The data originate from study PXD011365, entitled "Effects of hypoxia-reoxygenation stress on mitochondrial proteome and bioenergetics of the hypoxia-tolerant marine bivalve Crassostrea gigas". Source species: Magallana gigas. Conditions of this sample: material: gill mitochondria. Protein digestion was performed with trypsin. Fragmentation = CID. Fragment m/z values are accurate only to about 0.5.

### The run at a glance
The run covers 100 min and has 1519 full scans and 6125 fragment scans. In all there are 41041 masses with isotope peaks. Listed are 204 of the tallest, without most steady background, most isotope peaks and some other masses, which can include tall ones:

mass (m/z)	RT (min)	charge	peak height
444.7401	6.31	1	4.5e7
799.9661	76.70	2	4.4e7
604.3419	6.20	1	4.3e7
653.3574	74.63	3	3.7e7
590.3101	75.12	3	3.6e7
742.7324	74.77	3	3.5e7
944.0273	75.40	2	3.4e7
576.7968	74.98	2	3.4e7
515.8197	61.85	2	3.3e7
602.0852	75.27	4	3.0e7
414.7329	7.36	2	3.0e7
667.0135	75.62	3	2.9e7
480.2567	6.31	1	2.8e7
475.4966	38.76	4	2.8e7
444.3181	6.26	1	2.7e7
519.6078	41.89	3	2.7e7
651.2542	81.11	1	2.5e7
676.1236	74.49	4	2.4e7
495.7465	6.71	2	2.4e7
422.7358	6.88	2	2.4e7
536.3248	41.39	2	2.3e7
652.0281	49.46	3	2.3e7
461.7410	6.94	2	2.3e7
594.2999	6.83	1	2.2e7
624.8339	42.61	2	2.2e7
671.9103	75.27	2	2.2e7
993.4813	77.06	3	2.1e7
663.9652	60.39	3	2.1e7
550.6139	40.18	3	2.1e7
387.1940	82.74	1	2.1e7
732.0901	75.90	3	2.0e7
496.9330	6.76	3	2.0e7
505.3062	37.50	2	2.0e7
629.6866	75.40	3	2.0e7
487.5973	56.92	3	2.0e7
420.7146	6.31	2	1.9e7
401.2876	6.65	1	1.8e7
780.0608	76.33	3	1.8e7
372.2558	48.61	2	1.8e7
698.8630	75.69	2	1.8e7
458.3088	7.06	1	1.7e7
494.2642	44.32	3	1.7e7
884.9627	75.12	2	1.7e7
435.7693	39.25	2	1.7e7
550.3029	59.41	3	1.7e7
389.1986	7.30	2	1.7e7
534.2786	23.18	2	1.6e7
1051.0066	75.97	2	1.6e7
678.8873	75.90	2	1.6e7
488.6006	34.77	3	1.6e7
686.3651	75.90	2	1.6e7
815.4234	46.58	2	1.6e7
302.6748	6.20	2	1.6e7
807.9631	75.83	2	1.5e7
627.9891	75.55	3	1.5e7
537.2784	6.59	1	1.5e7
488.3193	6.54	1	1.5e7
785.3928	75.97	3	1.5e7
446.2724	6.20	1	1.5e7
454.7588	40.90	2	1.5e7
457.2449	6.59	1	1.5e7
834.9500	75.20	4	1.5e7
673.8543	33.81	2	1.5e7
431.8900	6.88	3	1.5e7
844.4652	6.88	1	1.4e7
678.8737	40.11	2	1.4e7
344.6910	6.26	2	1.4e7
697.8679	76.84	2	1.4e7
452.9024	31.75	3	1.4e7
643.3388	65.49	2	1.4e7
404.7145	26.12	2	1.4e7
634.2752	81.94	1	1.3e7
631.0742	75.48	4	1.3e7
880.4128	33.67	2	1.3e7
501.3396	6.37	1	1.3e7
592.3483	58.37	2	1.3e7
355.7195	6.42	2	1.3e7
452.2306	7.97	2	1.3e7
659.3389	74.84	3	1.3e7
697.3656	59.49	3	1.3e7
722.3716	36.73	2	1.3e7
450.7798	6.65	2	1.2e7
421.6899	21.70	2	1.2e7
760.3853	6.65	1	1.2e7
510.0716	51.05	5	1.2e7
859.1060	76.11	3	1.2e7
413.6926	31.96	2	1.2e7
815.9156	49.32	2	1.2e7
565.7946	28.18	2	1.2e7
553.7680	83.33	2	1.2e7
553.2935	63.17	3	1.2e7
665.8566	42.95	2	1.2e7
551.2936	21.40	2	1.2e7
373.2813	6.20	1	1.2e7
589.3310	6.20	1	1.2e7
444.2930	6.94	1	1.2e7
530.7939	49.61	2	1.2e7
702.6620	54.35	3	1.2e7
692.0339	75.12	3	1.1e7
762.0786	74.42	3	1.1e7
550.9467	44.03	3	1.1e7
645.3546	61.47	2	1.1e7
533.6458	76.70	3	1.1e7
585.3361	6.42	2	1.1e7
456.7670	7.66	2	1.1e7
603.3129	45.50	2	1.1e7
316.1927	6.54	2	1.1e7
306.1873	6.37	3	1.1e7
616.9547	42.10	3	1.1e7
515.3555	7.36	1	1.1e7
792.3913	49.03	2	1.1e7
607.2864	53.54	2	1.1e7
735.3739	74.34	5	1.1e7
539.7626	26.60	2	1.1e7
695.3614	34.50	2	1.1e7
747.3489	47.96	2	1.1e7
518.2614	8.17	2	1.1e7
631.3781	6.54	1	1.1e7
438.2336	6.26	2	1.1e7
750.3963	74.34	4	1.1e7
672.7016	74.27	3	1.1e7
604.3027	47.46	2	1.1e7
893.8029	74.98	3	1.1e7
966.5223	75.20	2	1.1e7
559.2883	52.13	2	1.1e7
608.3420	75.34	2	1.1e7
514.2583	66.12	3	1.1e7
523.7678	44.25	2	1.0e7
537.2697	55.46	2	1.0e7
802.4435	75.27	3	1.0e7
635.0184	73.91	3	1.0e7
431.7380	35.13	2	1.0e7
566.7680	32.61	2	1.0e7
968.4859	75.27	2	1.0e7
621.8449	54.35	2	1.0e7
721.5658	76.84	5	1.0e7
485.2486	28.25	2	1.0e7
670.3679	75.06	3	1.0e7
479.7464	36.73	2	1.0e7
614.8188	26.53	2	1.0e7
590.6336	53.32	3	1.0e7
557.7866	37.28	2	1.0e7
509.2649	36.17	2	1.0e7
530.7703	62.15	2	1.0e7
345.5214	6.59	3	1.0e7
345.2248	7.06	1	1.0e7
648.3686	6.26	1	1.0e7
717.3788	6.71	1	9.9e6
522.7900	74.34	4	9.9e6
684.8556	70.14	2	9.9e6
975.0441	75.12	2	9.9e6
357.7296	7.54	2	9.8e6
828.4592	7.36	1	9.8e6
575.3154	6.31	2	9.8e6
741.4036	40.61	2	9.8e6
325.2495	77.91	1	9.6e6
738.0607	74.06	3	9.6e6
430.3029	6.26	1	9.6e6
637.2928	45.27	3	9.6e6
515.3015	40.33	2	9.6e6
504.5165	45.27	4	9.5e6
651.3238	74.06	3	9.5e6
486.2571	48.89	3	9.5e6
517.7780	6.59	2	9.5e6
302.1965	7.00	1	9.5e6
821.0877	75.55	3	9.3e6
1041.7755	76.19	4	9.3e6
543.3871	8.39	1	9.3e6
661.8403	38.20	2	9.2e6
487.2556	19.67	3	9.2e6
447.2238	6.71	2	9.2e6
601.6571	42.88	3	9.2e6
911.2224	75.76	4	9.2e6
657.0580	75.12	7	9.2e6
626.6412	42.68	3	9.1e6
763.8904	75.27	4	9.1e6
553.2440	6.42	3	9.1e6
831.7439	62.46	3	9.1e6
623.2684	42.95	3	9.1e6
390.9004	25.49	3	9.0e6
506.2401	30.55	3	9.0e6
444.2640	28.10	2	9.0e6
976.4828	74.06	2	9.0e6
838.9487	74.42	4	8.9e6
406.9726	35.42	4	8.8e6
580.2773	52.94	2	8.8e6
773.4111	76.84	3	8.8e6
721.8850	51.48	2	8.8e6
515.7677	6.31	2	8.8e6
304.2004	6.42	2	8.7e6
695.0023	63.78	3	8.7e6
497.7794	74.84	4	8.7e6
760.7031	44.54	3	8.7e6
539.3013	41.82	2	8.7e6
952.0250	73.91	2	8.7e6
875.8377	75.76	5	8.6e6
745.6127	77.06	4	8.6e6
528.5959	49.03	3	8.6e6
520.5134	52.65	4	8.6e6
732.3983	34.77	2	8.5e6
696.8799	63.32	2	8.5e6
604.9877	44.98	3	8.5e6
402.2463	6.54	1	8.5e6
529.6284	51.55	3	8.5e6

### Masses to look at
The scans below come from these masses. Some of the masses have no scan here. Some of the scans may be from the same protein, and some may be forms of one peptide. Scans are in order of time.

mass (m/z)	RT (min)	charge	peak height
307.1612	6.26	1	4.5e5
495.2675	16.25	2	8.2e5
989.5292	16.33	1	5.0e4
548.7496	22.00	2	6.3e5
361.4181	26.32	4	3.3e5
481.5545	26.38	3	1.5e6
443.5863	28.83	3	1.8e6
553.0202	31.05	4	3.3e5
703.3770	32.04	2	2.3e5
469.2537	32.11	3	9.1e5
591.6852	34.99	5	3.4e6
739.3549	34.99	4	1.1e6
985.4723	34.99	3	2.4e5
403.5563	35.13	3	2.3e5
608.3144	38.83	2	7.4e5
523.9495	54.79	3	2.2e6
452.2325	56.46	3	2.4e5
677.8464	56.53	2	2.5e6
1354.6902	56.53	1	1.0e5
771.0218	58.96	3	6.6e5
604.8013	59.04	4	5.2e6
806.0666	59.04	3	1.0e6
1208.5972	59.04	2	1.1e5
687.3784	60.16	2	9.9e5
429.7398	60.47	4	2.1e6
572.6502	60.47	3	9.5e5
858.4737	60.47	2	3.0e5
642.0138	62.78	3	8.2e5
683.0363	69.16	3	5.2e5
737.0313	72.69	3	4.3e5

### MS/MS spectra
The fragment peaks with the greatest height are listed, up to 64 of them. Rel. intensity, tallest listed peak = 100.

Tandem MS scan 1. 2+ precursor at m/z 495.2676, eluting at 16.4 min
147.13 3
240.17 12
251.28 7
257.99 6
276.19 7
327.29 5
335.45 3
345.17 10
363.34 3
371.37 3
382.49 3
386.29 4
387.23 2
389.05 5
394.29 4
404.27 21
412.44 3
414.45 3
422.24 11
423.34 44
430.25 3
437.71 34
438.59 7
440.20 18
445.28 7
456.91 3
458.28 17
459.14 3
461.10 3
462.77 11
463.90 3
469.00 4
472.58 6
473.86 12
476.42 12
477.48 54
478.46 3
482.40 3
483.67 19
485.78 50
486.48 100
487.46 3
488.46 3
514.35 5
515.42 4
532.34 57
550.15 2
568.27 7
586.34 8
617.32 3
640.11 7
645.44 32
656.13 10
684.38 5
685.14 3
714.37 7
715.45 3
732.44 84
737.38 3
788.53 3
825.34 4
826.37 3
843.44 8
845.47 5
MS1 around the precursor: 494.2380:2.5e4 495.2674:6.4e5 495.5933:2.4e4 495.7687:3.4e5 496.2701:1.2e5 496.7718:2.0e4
Peak identities:
147.13: y1
240.17: b3-H2O
276.19: y2
327.29: b4-H2O
345.17: b4
386.29: y3-H2O
404.27: y3
423.34: y7++
430.25: a5
440.20: b5-H2O
458.28: b5
459.14: b5 isotope
486.48: parent-H2O++
514.35: y4-H2O
532.34: y4
568.27: b6-H2O
586.34: b6
645.44: y5
732.44: y6
825.34: b8-H2O
843.44: b8
845.47: y7
Interpretation: GSLSIQQEK
Assignment confidence: very high, 99%

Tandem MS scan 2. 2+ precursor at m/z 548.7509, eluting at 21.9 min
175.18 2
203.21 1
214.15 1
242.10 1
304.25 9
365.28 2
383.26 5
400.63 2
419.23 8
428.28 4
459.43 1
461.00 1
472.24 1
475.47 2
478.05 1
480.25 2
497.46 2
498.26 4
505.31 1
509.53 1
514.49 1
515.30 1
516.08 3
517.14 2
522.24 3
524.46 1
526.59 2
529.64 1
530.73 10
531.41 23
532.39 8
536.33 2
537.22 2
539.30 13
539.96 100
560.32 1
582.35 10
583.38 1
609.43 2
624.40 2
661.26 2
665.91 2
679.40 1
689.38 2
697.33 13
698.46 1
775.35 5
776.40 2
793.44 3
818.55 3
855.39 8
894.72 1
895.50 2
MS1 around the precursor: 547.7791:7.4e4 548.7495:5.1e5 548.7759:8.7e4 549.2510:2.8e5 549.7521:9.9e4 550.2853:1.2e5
Peak identities:
175.18: y1
304.25: y2
383.26: b4-NH3
419.23: y3
428.28: y7++
498.26: b5-NH3
539.96: parent-H2O++
582.35: y4
583.38: y4 isotope
661.26: b6-NH3
697.33: y5
698.46: y5 isotope
775.35: b7-H2O
793.44: b7
855.39: y7
Interpretation: QIGTDYDER
Assignment confidence: very high, 99%

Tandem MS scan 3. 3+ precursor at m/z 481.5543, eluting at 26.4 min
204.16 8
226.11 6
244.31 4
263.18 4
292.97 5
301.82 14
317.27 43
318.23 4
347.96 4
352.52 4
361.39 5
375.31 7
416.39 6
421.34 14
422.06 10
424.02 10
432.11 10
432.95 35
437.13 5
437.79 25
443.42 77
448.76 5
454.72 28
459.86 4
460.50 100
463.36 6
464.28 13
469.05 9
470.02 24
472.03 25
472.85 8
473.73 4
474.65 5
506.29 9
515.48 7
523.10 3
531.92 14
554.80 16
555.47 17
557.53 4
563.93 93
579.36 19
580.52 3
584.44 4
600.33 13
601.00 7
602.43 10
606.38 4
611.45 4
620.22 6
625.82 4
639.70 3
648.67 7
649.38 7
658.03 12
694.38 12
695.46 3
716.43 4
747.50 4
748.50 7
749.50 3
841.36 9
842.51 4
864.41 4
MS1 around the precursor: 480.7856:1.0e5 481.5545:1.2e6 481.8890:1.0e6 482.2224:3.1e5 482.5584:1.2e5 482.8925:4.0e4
Peak identities:
204.16: y2
301.82: b5++
317.27: y3
375.31: b6++
421.34: y7++
432.95: b7++
443.42: y11+++
506.29: b8++
554.80: b9-H2O++
563.93: b9++
579.36: y5
580.52: y5 isotope
600.33: y10++
602.43: b5
694.38: y6
695.46: y6 isotope
841.36: y7
842.51: y7 isotope
864.41: b7
Interpretation: DKKDDFDM(ox)DLGK
Assignment confidence: very high, 99%

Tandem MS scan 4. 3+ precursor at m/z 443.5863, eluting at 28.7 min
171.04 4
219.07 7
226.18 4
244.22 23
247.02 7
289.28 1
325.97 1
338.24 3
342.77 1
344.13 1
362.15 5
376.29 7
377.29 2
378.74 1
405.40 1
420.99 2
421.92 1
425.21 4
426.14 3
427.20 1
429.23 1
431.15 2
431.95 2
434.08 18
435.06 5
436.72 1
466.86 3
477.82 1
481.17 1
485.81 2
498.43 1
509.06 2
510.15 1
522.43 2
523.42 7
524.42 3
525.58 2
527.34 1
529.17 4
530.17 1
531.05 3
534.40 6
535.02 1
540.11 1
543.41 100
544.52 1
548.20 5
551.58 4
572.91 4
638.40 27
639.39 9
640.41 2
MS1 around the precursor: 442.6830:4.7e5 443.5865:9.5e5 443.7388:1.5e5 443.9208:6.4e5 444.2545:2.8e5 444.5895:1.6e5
Peak identities:
244.22: y2 or b2
485.81: b9++
543.41: y10++ or b10++
Interpretation: DKKVDGLTIDPK
Assignment confidence: very high, 98%

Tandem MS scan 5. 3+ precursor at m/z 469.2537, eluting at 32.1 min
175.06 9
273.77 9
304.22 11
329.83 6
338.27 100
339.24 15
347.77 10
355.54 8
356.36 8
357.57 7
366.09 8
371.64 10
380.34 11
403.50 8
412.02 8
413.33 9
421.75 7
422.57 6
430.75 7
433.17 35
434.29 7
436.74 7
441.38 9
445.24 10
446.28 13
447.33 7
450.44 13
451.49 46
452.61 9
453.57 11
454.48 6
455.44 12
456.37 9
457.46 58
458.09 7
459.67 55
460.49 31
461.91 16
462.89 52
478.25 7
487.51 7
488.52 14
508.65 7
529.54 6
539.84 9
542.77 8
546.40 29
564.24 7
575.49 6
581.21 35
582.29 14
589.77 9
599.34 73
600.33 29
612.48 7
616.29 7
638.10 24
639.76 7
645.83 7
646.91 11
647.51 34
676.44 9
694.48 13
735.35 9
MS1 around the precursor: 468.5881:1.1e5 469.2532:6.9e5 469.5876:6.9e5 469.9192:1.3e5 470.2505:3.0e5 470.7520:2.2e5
Peak identities:
175.06: y1
273.77: y4++
304.22: y2
338.27: b3-H2O
380.34: b7++
413.33: b4
430.75: b8++
433.17: y3
434.29: y3 isotope
487.51: b9++
546.40: y4
589.77: y10++
612.48: b6
646.91: y11++
647.51: y5
Interpretation: LNKGQAFTLEER
Assignment confidence: very high, 99%

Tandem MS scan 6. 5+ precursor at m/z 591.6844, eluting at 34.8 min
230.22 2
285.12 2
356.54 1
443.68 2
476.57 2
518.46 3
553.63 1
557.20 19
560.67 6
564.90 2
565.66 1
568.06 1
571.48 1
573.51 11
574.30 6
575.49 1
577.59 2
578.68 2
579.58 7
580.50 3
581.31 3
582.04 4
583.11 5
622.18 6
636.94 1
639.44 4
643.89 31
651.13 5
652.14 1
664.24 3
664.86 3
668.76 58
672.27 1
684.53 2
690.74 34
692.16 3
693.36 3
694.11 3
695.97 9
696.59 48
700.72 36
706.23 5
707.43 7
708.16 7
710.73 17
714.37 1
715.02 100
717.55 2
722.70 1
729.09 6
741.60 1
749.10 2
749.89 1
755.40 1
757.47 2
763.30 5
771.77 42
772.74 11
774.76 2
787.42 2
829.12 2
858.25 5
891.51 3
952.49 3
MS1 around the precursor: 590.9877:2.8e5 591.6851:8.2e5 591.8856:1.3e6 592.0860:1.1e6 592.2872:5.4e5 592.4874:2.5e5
Peak identities:
664.86: y11++
668.76: b18+++
690.74: y18+++
700.72: b19+++
757.47: y13++
952.49: y8
Interpretation: VGQVSYHDPSKQDQGFTKPYSEETAR
Assignment confidence: very high, 98%

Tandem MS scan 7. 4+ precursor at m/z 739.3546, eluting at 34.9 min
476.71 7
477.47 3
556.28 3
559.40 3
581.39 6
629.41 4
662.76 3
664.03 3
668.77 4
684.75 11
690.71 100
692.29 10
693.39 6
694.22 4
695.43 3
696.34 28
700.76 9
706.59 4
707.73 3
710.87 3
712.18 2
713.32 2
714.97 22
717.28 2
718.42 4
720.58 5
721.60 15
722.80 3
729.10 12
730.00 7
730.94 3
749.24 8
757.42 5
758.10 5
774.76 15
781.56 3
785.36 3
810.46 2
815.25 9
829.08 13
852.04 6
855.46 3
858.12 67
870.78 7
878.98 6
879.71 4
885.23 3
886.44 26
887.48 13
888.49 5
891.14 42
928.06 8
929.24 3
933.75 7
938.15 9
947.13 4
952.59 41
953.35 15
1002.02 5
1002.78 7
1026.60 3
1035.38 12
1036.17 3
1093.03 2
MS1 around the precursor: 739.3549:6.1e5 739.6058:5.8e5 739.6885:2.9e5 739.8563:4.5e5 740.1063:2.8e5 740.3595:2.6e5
The same neutral mass as scan 6, at another charge and at about the same time. Recurring here: scan 6's b19+++, y8 and y18+++.
Peak identities:
690.71: y18+++
692.29: y6
700.76: b19+++
721.60: b13++
729.10: y19+++
774.76: y20+++
815.25: y14++
829.08: y21+++
855.46: y7
858.12: y22+++
886.44: b8
891.14: y23+++
938.15: b17++
952.59: y8
1035.38: y18++
Interpretation: VGQVSYHDPSKQDQGFTKPYSEETAR
Assignment confidence: very high, 99%

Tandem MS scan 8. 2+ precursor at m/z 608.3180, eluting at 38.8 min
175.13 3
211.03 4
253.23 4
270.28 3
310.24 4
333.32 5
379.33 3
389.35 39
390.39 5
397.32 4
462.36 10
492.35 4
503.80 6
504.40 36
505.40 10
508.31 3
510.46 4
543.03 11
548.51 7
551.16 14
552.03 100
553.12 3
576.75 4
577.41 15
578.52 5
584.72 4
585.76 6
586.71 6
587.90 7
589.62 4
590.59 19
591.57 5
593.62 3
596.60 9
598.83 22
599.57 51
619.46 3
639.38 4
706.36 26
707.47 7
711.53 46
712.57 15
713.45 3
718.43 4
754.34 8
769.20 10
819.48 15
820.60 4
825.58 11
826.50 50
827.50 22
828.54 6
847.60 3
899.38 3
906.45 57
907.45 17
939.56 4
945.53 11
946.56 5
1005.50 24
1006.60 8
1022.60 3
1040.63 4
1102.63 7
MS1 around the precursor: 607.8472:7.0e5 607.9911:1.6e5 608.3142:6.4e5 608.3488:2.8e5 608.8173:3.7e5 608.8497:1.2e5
Peak identities:
175.13: y1
310.24: b3
333.32: y3
379.33: b4-H2O
397.32: b4
462.36: y4
492.35: b5-H2O
510.46: b5
543.03: y10-H2O++
552.03: y10++
577.41: y5
578.52: y5 isotope
599.57: parent-H2O++
639.38: b6
706.36: y6
707.47: y6 isotope
754.34: b7
819.48: y7
820.60: y7 isotope
906.45: y8
907.45: y8 isotope
1005.50: y9
1006.60: y9 isotope
1102.63: y10
Interpretation: IPVSLEDEASR
Assignment confidence: very high, 99%

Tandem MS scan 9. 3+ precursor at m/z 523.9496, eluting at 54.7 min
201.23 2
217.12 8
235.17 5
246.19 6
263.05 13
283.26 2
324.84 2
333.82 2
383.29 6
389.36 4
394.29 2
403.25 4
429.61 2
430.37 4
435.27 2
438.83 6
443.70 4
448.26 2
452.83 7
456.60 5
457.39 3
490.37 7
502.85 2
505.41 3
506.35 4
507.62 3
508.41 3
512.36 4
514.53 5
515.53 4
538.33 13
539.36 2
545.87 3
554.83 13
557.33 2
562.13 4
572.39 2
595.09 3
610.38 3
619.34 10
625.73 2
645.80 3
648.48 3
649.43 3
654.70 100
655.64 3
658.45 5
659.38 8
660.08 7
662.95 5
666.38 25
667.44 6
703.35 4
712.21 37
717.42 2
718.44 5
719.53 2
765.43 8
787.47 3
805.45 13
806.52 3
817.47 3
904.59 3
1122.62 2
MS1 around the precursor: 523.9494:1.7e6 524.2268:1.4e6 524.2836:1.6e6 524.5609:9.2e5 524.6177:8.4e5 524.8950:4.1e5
Peak identities:
235.17: a2
246.19: y2
263.05: b2
383.29: y6++
403.25: b7++
448.26: b4
452.83: b8++
538.33: y4
539.36: y4 isotope
654.70: y11++
658.45: b6
662.95: b11++
666.38: y5
667.44: y5 isotope
712.21: y12++ or b12++
765.43: y6
787.47: b7-H2O
805.45: b7
806.52: b7 isotope
904.59: b8
1122.62: y9
Interpretation: FDGKPLFVQYEVK
Assignment confidence: very high, 99%

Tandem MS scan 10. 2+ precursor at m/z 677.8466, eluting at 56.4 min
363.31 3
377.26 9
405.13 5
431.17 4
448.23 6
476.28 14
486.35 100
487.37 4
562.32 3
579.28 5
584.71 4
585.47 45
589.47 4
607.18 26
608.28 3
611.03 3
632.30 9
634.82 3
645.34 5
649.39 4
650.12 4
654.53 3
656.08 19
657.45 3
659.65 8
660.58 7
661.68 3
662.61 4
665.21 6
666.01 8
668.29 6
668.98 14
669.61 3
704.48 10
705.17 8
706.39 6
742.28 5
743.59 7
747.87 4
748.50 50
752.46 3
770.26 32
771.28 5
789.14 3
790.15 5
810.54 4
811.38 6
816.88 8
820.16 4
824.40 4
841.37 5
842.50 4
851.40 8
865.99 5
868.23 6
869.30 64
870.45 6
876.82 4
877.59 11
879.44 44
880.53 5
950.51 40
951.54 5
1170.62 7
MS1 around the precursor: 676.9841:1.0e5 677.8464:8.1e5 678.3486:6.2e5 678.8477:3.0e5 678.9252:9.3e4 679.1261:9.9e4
Peak identities:
377.26: a4
405.13: b4
448.23: a5
476.28: b5
486.35: y4
487.37: y4 isotope
585.47: y5
607.18: b6
608.28: b6 isotope
668.98: parent-H2O++
748.50: y6
752.46: b7-H2O
770.26: b7
771.28: b7 isotope
851.40: b8-H2O
869.30: b8
870.45: b8 isotope
879.44: y7
880.53: y7 isotope
950.51: y8
951.54: y8 isotope
1170.62: y10
Interpretation: ALGYAMYVPVDR
Assignment confidence: very high, 99%

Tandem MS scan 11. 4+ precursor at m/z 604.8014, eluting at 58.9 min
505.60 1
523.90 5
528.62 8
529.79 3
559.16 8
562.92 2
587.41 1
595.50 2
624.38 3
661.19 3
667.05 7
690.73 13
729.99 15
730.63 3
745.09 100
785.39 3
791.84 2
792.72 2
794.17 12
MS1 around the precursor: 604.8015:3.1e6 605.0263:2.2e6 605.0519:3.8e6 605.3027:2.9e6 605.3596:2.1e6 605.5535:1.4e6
Peak identities:
690.73: y19+++
745.09: y20+++
Interpretation: ALYAQALGDAGKFEEADREFSK
Assignment confidence: high, 90%

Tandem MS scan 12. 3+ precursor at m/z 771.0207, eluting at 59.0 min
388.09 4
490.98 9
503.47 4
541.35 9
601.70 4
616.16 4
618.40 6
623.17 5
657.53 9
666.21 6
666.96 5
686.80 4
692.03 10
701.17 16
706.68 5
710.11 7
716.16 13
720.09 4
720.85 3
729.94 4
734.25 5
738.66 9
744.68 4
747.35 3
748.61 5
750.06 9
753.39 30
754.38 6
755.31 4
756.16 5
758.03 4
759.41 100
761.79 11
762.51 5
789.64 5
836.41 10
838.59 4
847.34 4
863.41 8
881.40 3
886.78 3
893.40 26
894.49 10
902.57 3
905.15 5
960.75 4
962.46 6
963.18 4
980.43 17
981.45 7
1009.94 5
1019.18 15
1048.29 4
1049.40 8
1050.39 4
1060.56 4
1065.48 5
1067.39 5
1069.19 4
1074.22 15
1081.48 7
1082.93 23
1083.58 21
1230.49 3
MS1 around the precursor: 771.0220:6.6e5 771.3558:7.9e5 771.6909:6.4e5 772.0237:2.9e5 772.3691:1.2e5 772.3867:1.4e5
Peak identities:
490.98: y9++
541.35: y10++
618.40: y5
657.53: b11-H2O++
701.17: b12-H2O++ or b12-NH3++
716.16: y13++
738.66: b13++
747.35: y6-H2O
836.41: y7
847.34: b15++
881.40: b7
893.40: y8
894.49: y8 isotope
980.43: y9
981.45: y9 isotope
1019.18: b18++
1074.22: b19-H2O++
1081.48: y10
1082.93: b19++
1230.49: b10
Interpretation: ESEKLFFGEYTSGAM(ox)DDLQK
Assignment confidence: very high, 99%

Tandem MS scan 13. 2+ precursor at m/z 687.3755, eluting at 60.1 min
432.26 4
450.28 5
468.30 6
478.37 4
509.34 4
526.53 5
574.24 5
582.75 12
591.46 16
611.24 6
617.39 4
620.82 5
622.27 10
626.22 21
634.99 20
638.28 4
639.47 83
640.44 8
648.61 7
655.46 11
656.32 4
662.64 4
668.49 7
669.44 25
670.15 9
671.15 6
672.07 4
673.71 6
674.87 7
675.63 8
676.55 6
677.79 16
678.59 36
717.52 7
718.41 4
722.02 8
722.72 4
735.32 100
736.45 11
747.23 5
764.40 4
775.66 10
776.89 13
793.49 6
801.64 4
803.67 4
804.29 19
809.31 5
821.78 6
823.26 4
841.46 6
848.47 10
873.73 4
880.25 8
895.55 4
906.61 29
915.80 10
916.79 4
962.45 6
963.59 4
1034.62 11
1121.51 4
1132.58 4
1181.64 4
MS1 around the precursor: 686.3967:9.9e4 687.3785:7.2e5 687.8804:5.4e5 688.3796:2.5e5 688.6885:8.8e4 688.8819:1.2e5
Peak identities:
468.30: y5
509.34: b5-NH3
591.46: b12++
622.27: b6-NH3
634.99: b13++
638.28: y7
639.47: b6
640.44: b6 isotope
678.59: parent-H2O++
735.32: y8
793.49: b8
848.47: y9
906.61: b9
962.45: y10
1034.62: b11
1132.58: y12
1181.64: b12
Interpretation: KLGINLPGLGAM(ox)SS
Assignment confidence: very high, 99%

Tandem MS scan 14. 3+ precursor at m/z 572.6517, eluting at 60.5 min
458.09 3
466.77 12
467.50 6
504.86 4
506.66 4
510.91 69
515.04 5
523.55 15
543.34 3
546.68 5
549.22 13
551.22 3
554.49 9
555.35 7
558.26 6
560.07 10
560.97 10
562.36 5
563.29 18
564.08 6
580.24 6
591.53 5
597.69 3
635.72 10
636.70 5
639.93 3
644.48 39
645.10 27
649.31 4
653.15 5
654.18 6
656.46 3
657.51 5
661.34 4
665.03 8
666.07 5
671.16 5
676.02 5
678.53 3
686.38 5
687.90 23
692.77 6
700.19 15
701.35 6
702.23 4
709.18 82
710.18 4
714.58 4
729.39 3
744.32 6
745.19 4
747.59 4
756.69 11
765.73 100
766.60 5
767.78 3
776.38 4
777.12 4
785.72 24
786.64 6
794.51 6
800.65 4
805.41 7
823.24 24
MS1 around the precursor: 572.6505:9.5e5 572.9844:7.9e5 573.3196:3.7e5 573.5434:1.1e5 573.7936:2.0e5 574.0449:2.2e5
Peak identities:
466.77: y8++
510.91: y13+++
523.55: y9++
549.22: y14+++
554.49: b10-H2O++
558.26: b5
563.29: b10++
644.48: y11++
709.18: y12++
765.73: y13++
785.72: b14++
823.24: y14++
Interpretation: ADLEELLGKRPFAEK
Assignment confidence: very high, 99%

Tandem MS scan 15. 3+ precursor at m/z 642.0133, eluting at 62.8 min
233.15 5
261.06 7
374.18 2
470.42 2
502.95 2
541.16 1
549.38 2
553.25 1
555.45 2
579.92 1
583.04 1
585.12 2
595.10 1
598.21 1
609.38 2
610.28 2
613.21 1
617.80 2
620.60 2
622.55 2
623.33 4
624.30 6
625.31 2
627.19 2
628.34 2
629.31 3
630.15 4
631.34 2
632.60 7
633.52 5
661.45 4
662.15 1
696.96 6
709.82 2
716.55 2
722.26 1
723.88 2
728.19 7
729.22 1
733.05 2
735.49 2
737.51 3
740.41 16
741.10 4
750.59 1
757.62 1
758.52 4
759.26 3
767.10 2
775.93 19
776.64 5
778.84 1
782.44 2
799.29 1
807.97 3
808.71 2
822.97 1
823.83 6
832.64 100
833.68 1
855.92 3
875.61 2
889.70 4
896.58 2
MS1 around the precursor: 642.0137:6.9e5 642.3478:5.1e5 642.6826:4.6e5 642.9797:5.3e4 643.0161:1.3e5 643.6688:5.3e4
Peak identities:
233.15: a2
261.06: b2
661.45: y11++
696.96: y12++
740.41: y13++
775.93: y14++
832.64: y15++
Interpretation: FILASAYTTHPGEYLLK
Assignment confidence: very high, 99%

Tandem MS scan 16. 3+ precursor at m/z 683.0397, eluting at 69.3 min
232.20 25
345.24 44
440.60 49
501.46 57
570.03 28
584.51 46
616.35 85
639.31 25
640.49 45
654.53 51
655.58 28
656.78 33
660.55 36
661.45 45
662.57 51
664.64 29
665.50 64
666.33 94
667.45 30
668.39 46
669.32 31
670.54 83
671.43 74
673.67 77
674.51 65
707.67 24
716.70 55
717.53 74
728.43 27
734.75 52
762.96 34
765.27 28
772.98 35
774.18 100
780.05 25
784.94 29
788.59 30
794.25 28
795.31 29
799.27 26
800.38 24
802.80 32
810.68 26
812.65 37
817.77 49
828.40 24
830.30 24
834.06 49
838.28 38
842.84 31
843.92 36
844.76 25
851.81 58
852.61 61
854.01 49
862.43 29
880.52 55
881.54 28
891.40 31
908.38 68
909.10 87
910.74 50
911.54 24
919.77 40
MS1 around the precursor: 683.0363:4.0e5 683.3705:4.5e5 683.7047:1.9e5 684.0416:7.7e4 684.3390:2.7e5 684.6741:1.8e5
Peak identities:
232.20: y2
345.24: y3
501.46: y5
570.03: y10-H2O++
584.51: b9++
616.35: y6
660.55: y11++
666.33: b10++
707.67: b11-H2O++
716.70: b11++
717.53: y7
728.43: b6
765.27: b12-H2O++ or y13++
774.18: b12++
802.80: b13++
880.52: y8
881.54: y8 isotope
Interpretation: LIKYPIYFEYTDGVIGR
Assignment confidence: very high, 99%

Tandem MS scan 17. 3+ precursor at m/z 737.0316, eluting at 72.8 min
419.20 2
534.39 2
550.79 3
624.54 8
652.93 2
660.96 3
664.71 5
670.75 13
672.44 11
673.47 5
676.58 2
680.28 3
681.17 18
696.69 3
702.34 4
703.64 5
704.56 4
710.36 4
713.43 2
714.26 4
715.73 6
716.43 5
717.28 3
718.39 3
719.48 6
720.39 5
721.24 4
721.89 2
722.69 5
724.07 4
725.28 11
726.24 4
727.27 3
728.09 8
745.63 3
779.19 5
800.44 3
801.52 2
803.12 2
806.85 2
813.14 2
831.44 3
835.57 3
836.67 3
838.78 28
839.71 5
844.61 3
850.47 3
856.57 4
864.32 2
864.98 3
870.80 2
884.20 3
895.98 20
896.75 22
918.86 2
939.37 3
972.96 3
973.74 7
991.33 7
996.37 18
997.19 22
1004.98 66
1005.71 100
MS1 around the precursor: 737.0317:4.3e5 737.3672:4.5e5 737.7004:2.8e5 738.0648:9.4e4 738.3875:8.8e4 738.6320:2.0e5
Peak identities: no ion series assigned
Interpretation: not identified

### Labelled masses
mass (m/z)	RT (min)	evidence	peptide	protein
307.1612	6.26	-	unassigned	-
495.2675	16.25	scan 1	GSLSIQQEK	Mitochondrial import receptor subunit TOM70 (A0A8W8KPE4)
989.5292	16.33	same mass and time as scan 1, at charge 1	GSLSIQQEK	Mitochondrial import receptor subunit TOM70 (A0A8W8KPE4)
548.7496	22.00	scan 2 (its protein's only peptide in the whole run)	QIGTDYDER	Prohibitin (A0A8W8K0N9) (rests on one peptide)
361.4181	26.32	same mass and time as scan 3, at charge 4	DKKDDFDM(ox)DLGK	AFG3-like protein 2 (K1PNC7)
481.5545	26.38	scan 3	DKKDDFDM(ox)DLGK	AFG3-like protein 2 (K1PNC7)
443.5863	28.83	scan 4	DKKVDGLTIDPK	AFG3-like protein 2 (K1PNC7)
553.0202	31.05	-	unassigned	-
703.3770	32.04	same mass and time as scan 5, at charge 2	LNKGQAFTLEER	Malic enzyme (A0A8W8JA78)
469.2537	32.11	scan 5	LNKGQAFTLEER	Malic enzyme (A0A8W8JA78)
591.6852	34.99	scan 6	VGQVSYHDPSKQDQGFTKPYSEETAR	AFG3-like protein 2 (K1PNC7)
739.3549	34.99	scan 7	VGQVSYHDPSKQDQGFTKPYSEETAR	AFG3-like protein 2 (K1PNC7)
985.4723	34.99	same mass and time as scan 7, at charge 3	VGQVSYHDPSKQDQGFTKPYSEETAR	AFG3-like protein 2 (K1PNC7)
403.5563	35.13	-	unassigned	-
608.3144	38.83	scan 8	IPVSLEDEASR	Constitutive coactivator of PPAR-gamma-like protein 1-like protein (K1PD57)
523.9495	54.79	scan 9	FDGKPLFVQYEVK	Calnexin (A0A8W8L8I4)
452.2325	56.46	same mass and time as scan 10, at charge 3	ALGYAMYVPVDR	AFG3-like protein 2 (K1PNC7)
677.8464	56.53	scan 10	ALGYAMYVPVDR	AFG3-like protein 2 (K1PNC7)
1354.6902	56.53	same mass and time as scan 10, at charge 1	ALGYAMYVPVDR	AFG3-like protein 2 (K1PNC7)
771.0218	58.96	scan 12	ESEKLFFGEYTSGAM(ox)DDLQK	AFG3-like protein 2 (K1PNC7)
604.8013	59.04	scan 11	ALYAQALGDAGKFEEADREFSK	Mitochondrial import receptor subunit TOM70 (A0A8W8KPE4)
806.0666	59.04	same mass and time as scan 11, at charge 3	ALYAQALGDAGKFEEADREFSK	Mitochondrial import receptor subunit TOM70 (A0A8W8KPE4)
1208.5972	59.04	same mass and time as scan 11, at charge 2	ALYAQALGDAGKFEEADREFSK	Mitochondrial import receptor subunit TOM70 (A0A8W8KPE4)
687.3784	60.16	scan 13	KLGINLPGLGAM(ox)SS	Mitochondrial import receptor subunit TOM70 (A0A8W8KPE4)
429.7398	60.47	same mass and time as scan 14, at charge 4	ADLEELLGKRPFAEK	AFG3-like protein 2 (K1PNC7)
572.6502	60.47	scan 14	ADLEELLGKRPFAEK	AFG3-like protein 2 (K1PNC7)
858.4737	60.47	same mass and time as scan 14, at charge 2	ADLEELLGKRPFAEK	AFG3-like protein 2 (K1PNC7)
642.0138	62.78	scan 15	FILASAYTTHPGEYLLK	Microsomal triglyceride transfer protein large subunit (K1PY02)
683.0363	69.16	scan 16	LIKYPIYFEYTDGVIGR	Microsomal triglyceride transfer protein large subunit (K1PY02)
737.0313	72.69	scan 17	unassigned	-

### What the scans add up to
- Scans 1, 11 and 13: 3 peptides of Mitochondrial import receptor subunit TOM70 (A0A8W8KPE4, Magallana gigas). These scans cover residues 343-351, 452-473 and 574-587 of its 587 residues.
- Scans 3, 4, 6, 7, 10, 12 and 14: 6 peptides of AFG3-like protein 2 (CGI_10019392, K1PNC7, Magallana gigas). These scans cover residues 115-126, 199-210, 617-628, 648-667, 685-710 and 754-768 of its 834 residues.
- Scans 15 and 16: 2 peptides of Microsomal triglyceride transfer protein large subunit (CGI_10008268, K1PY02, Magallana gigas). These scans cover residues 97-113 and 378-394 of its 965 residues.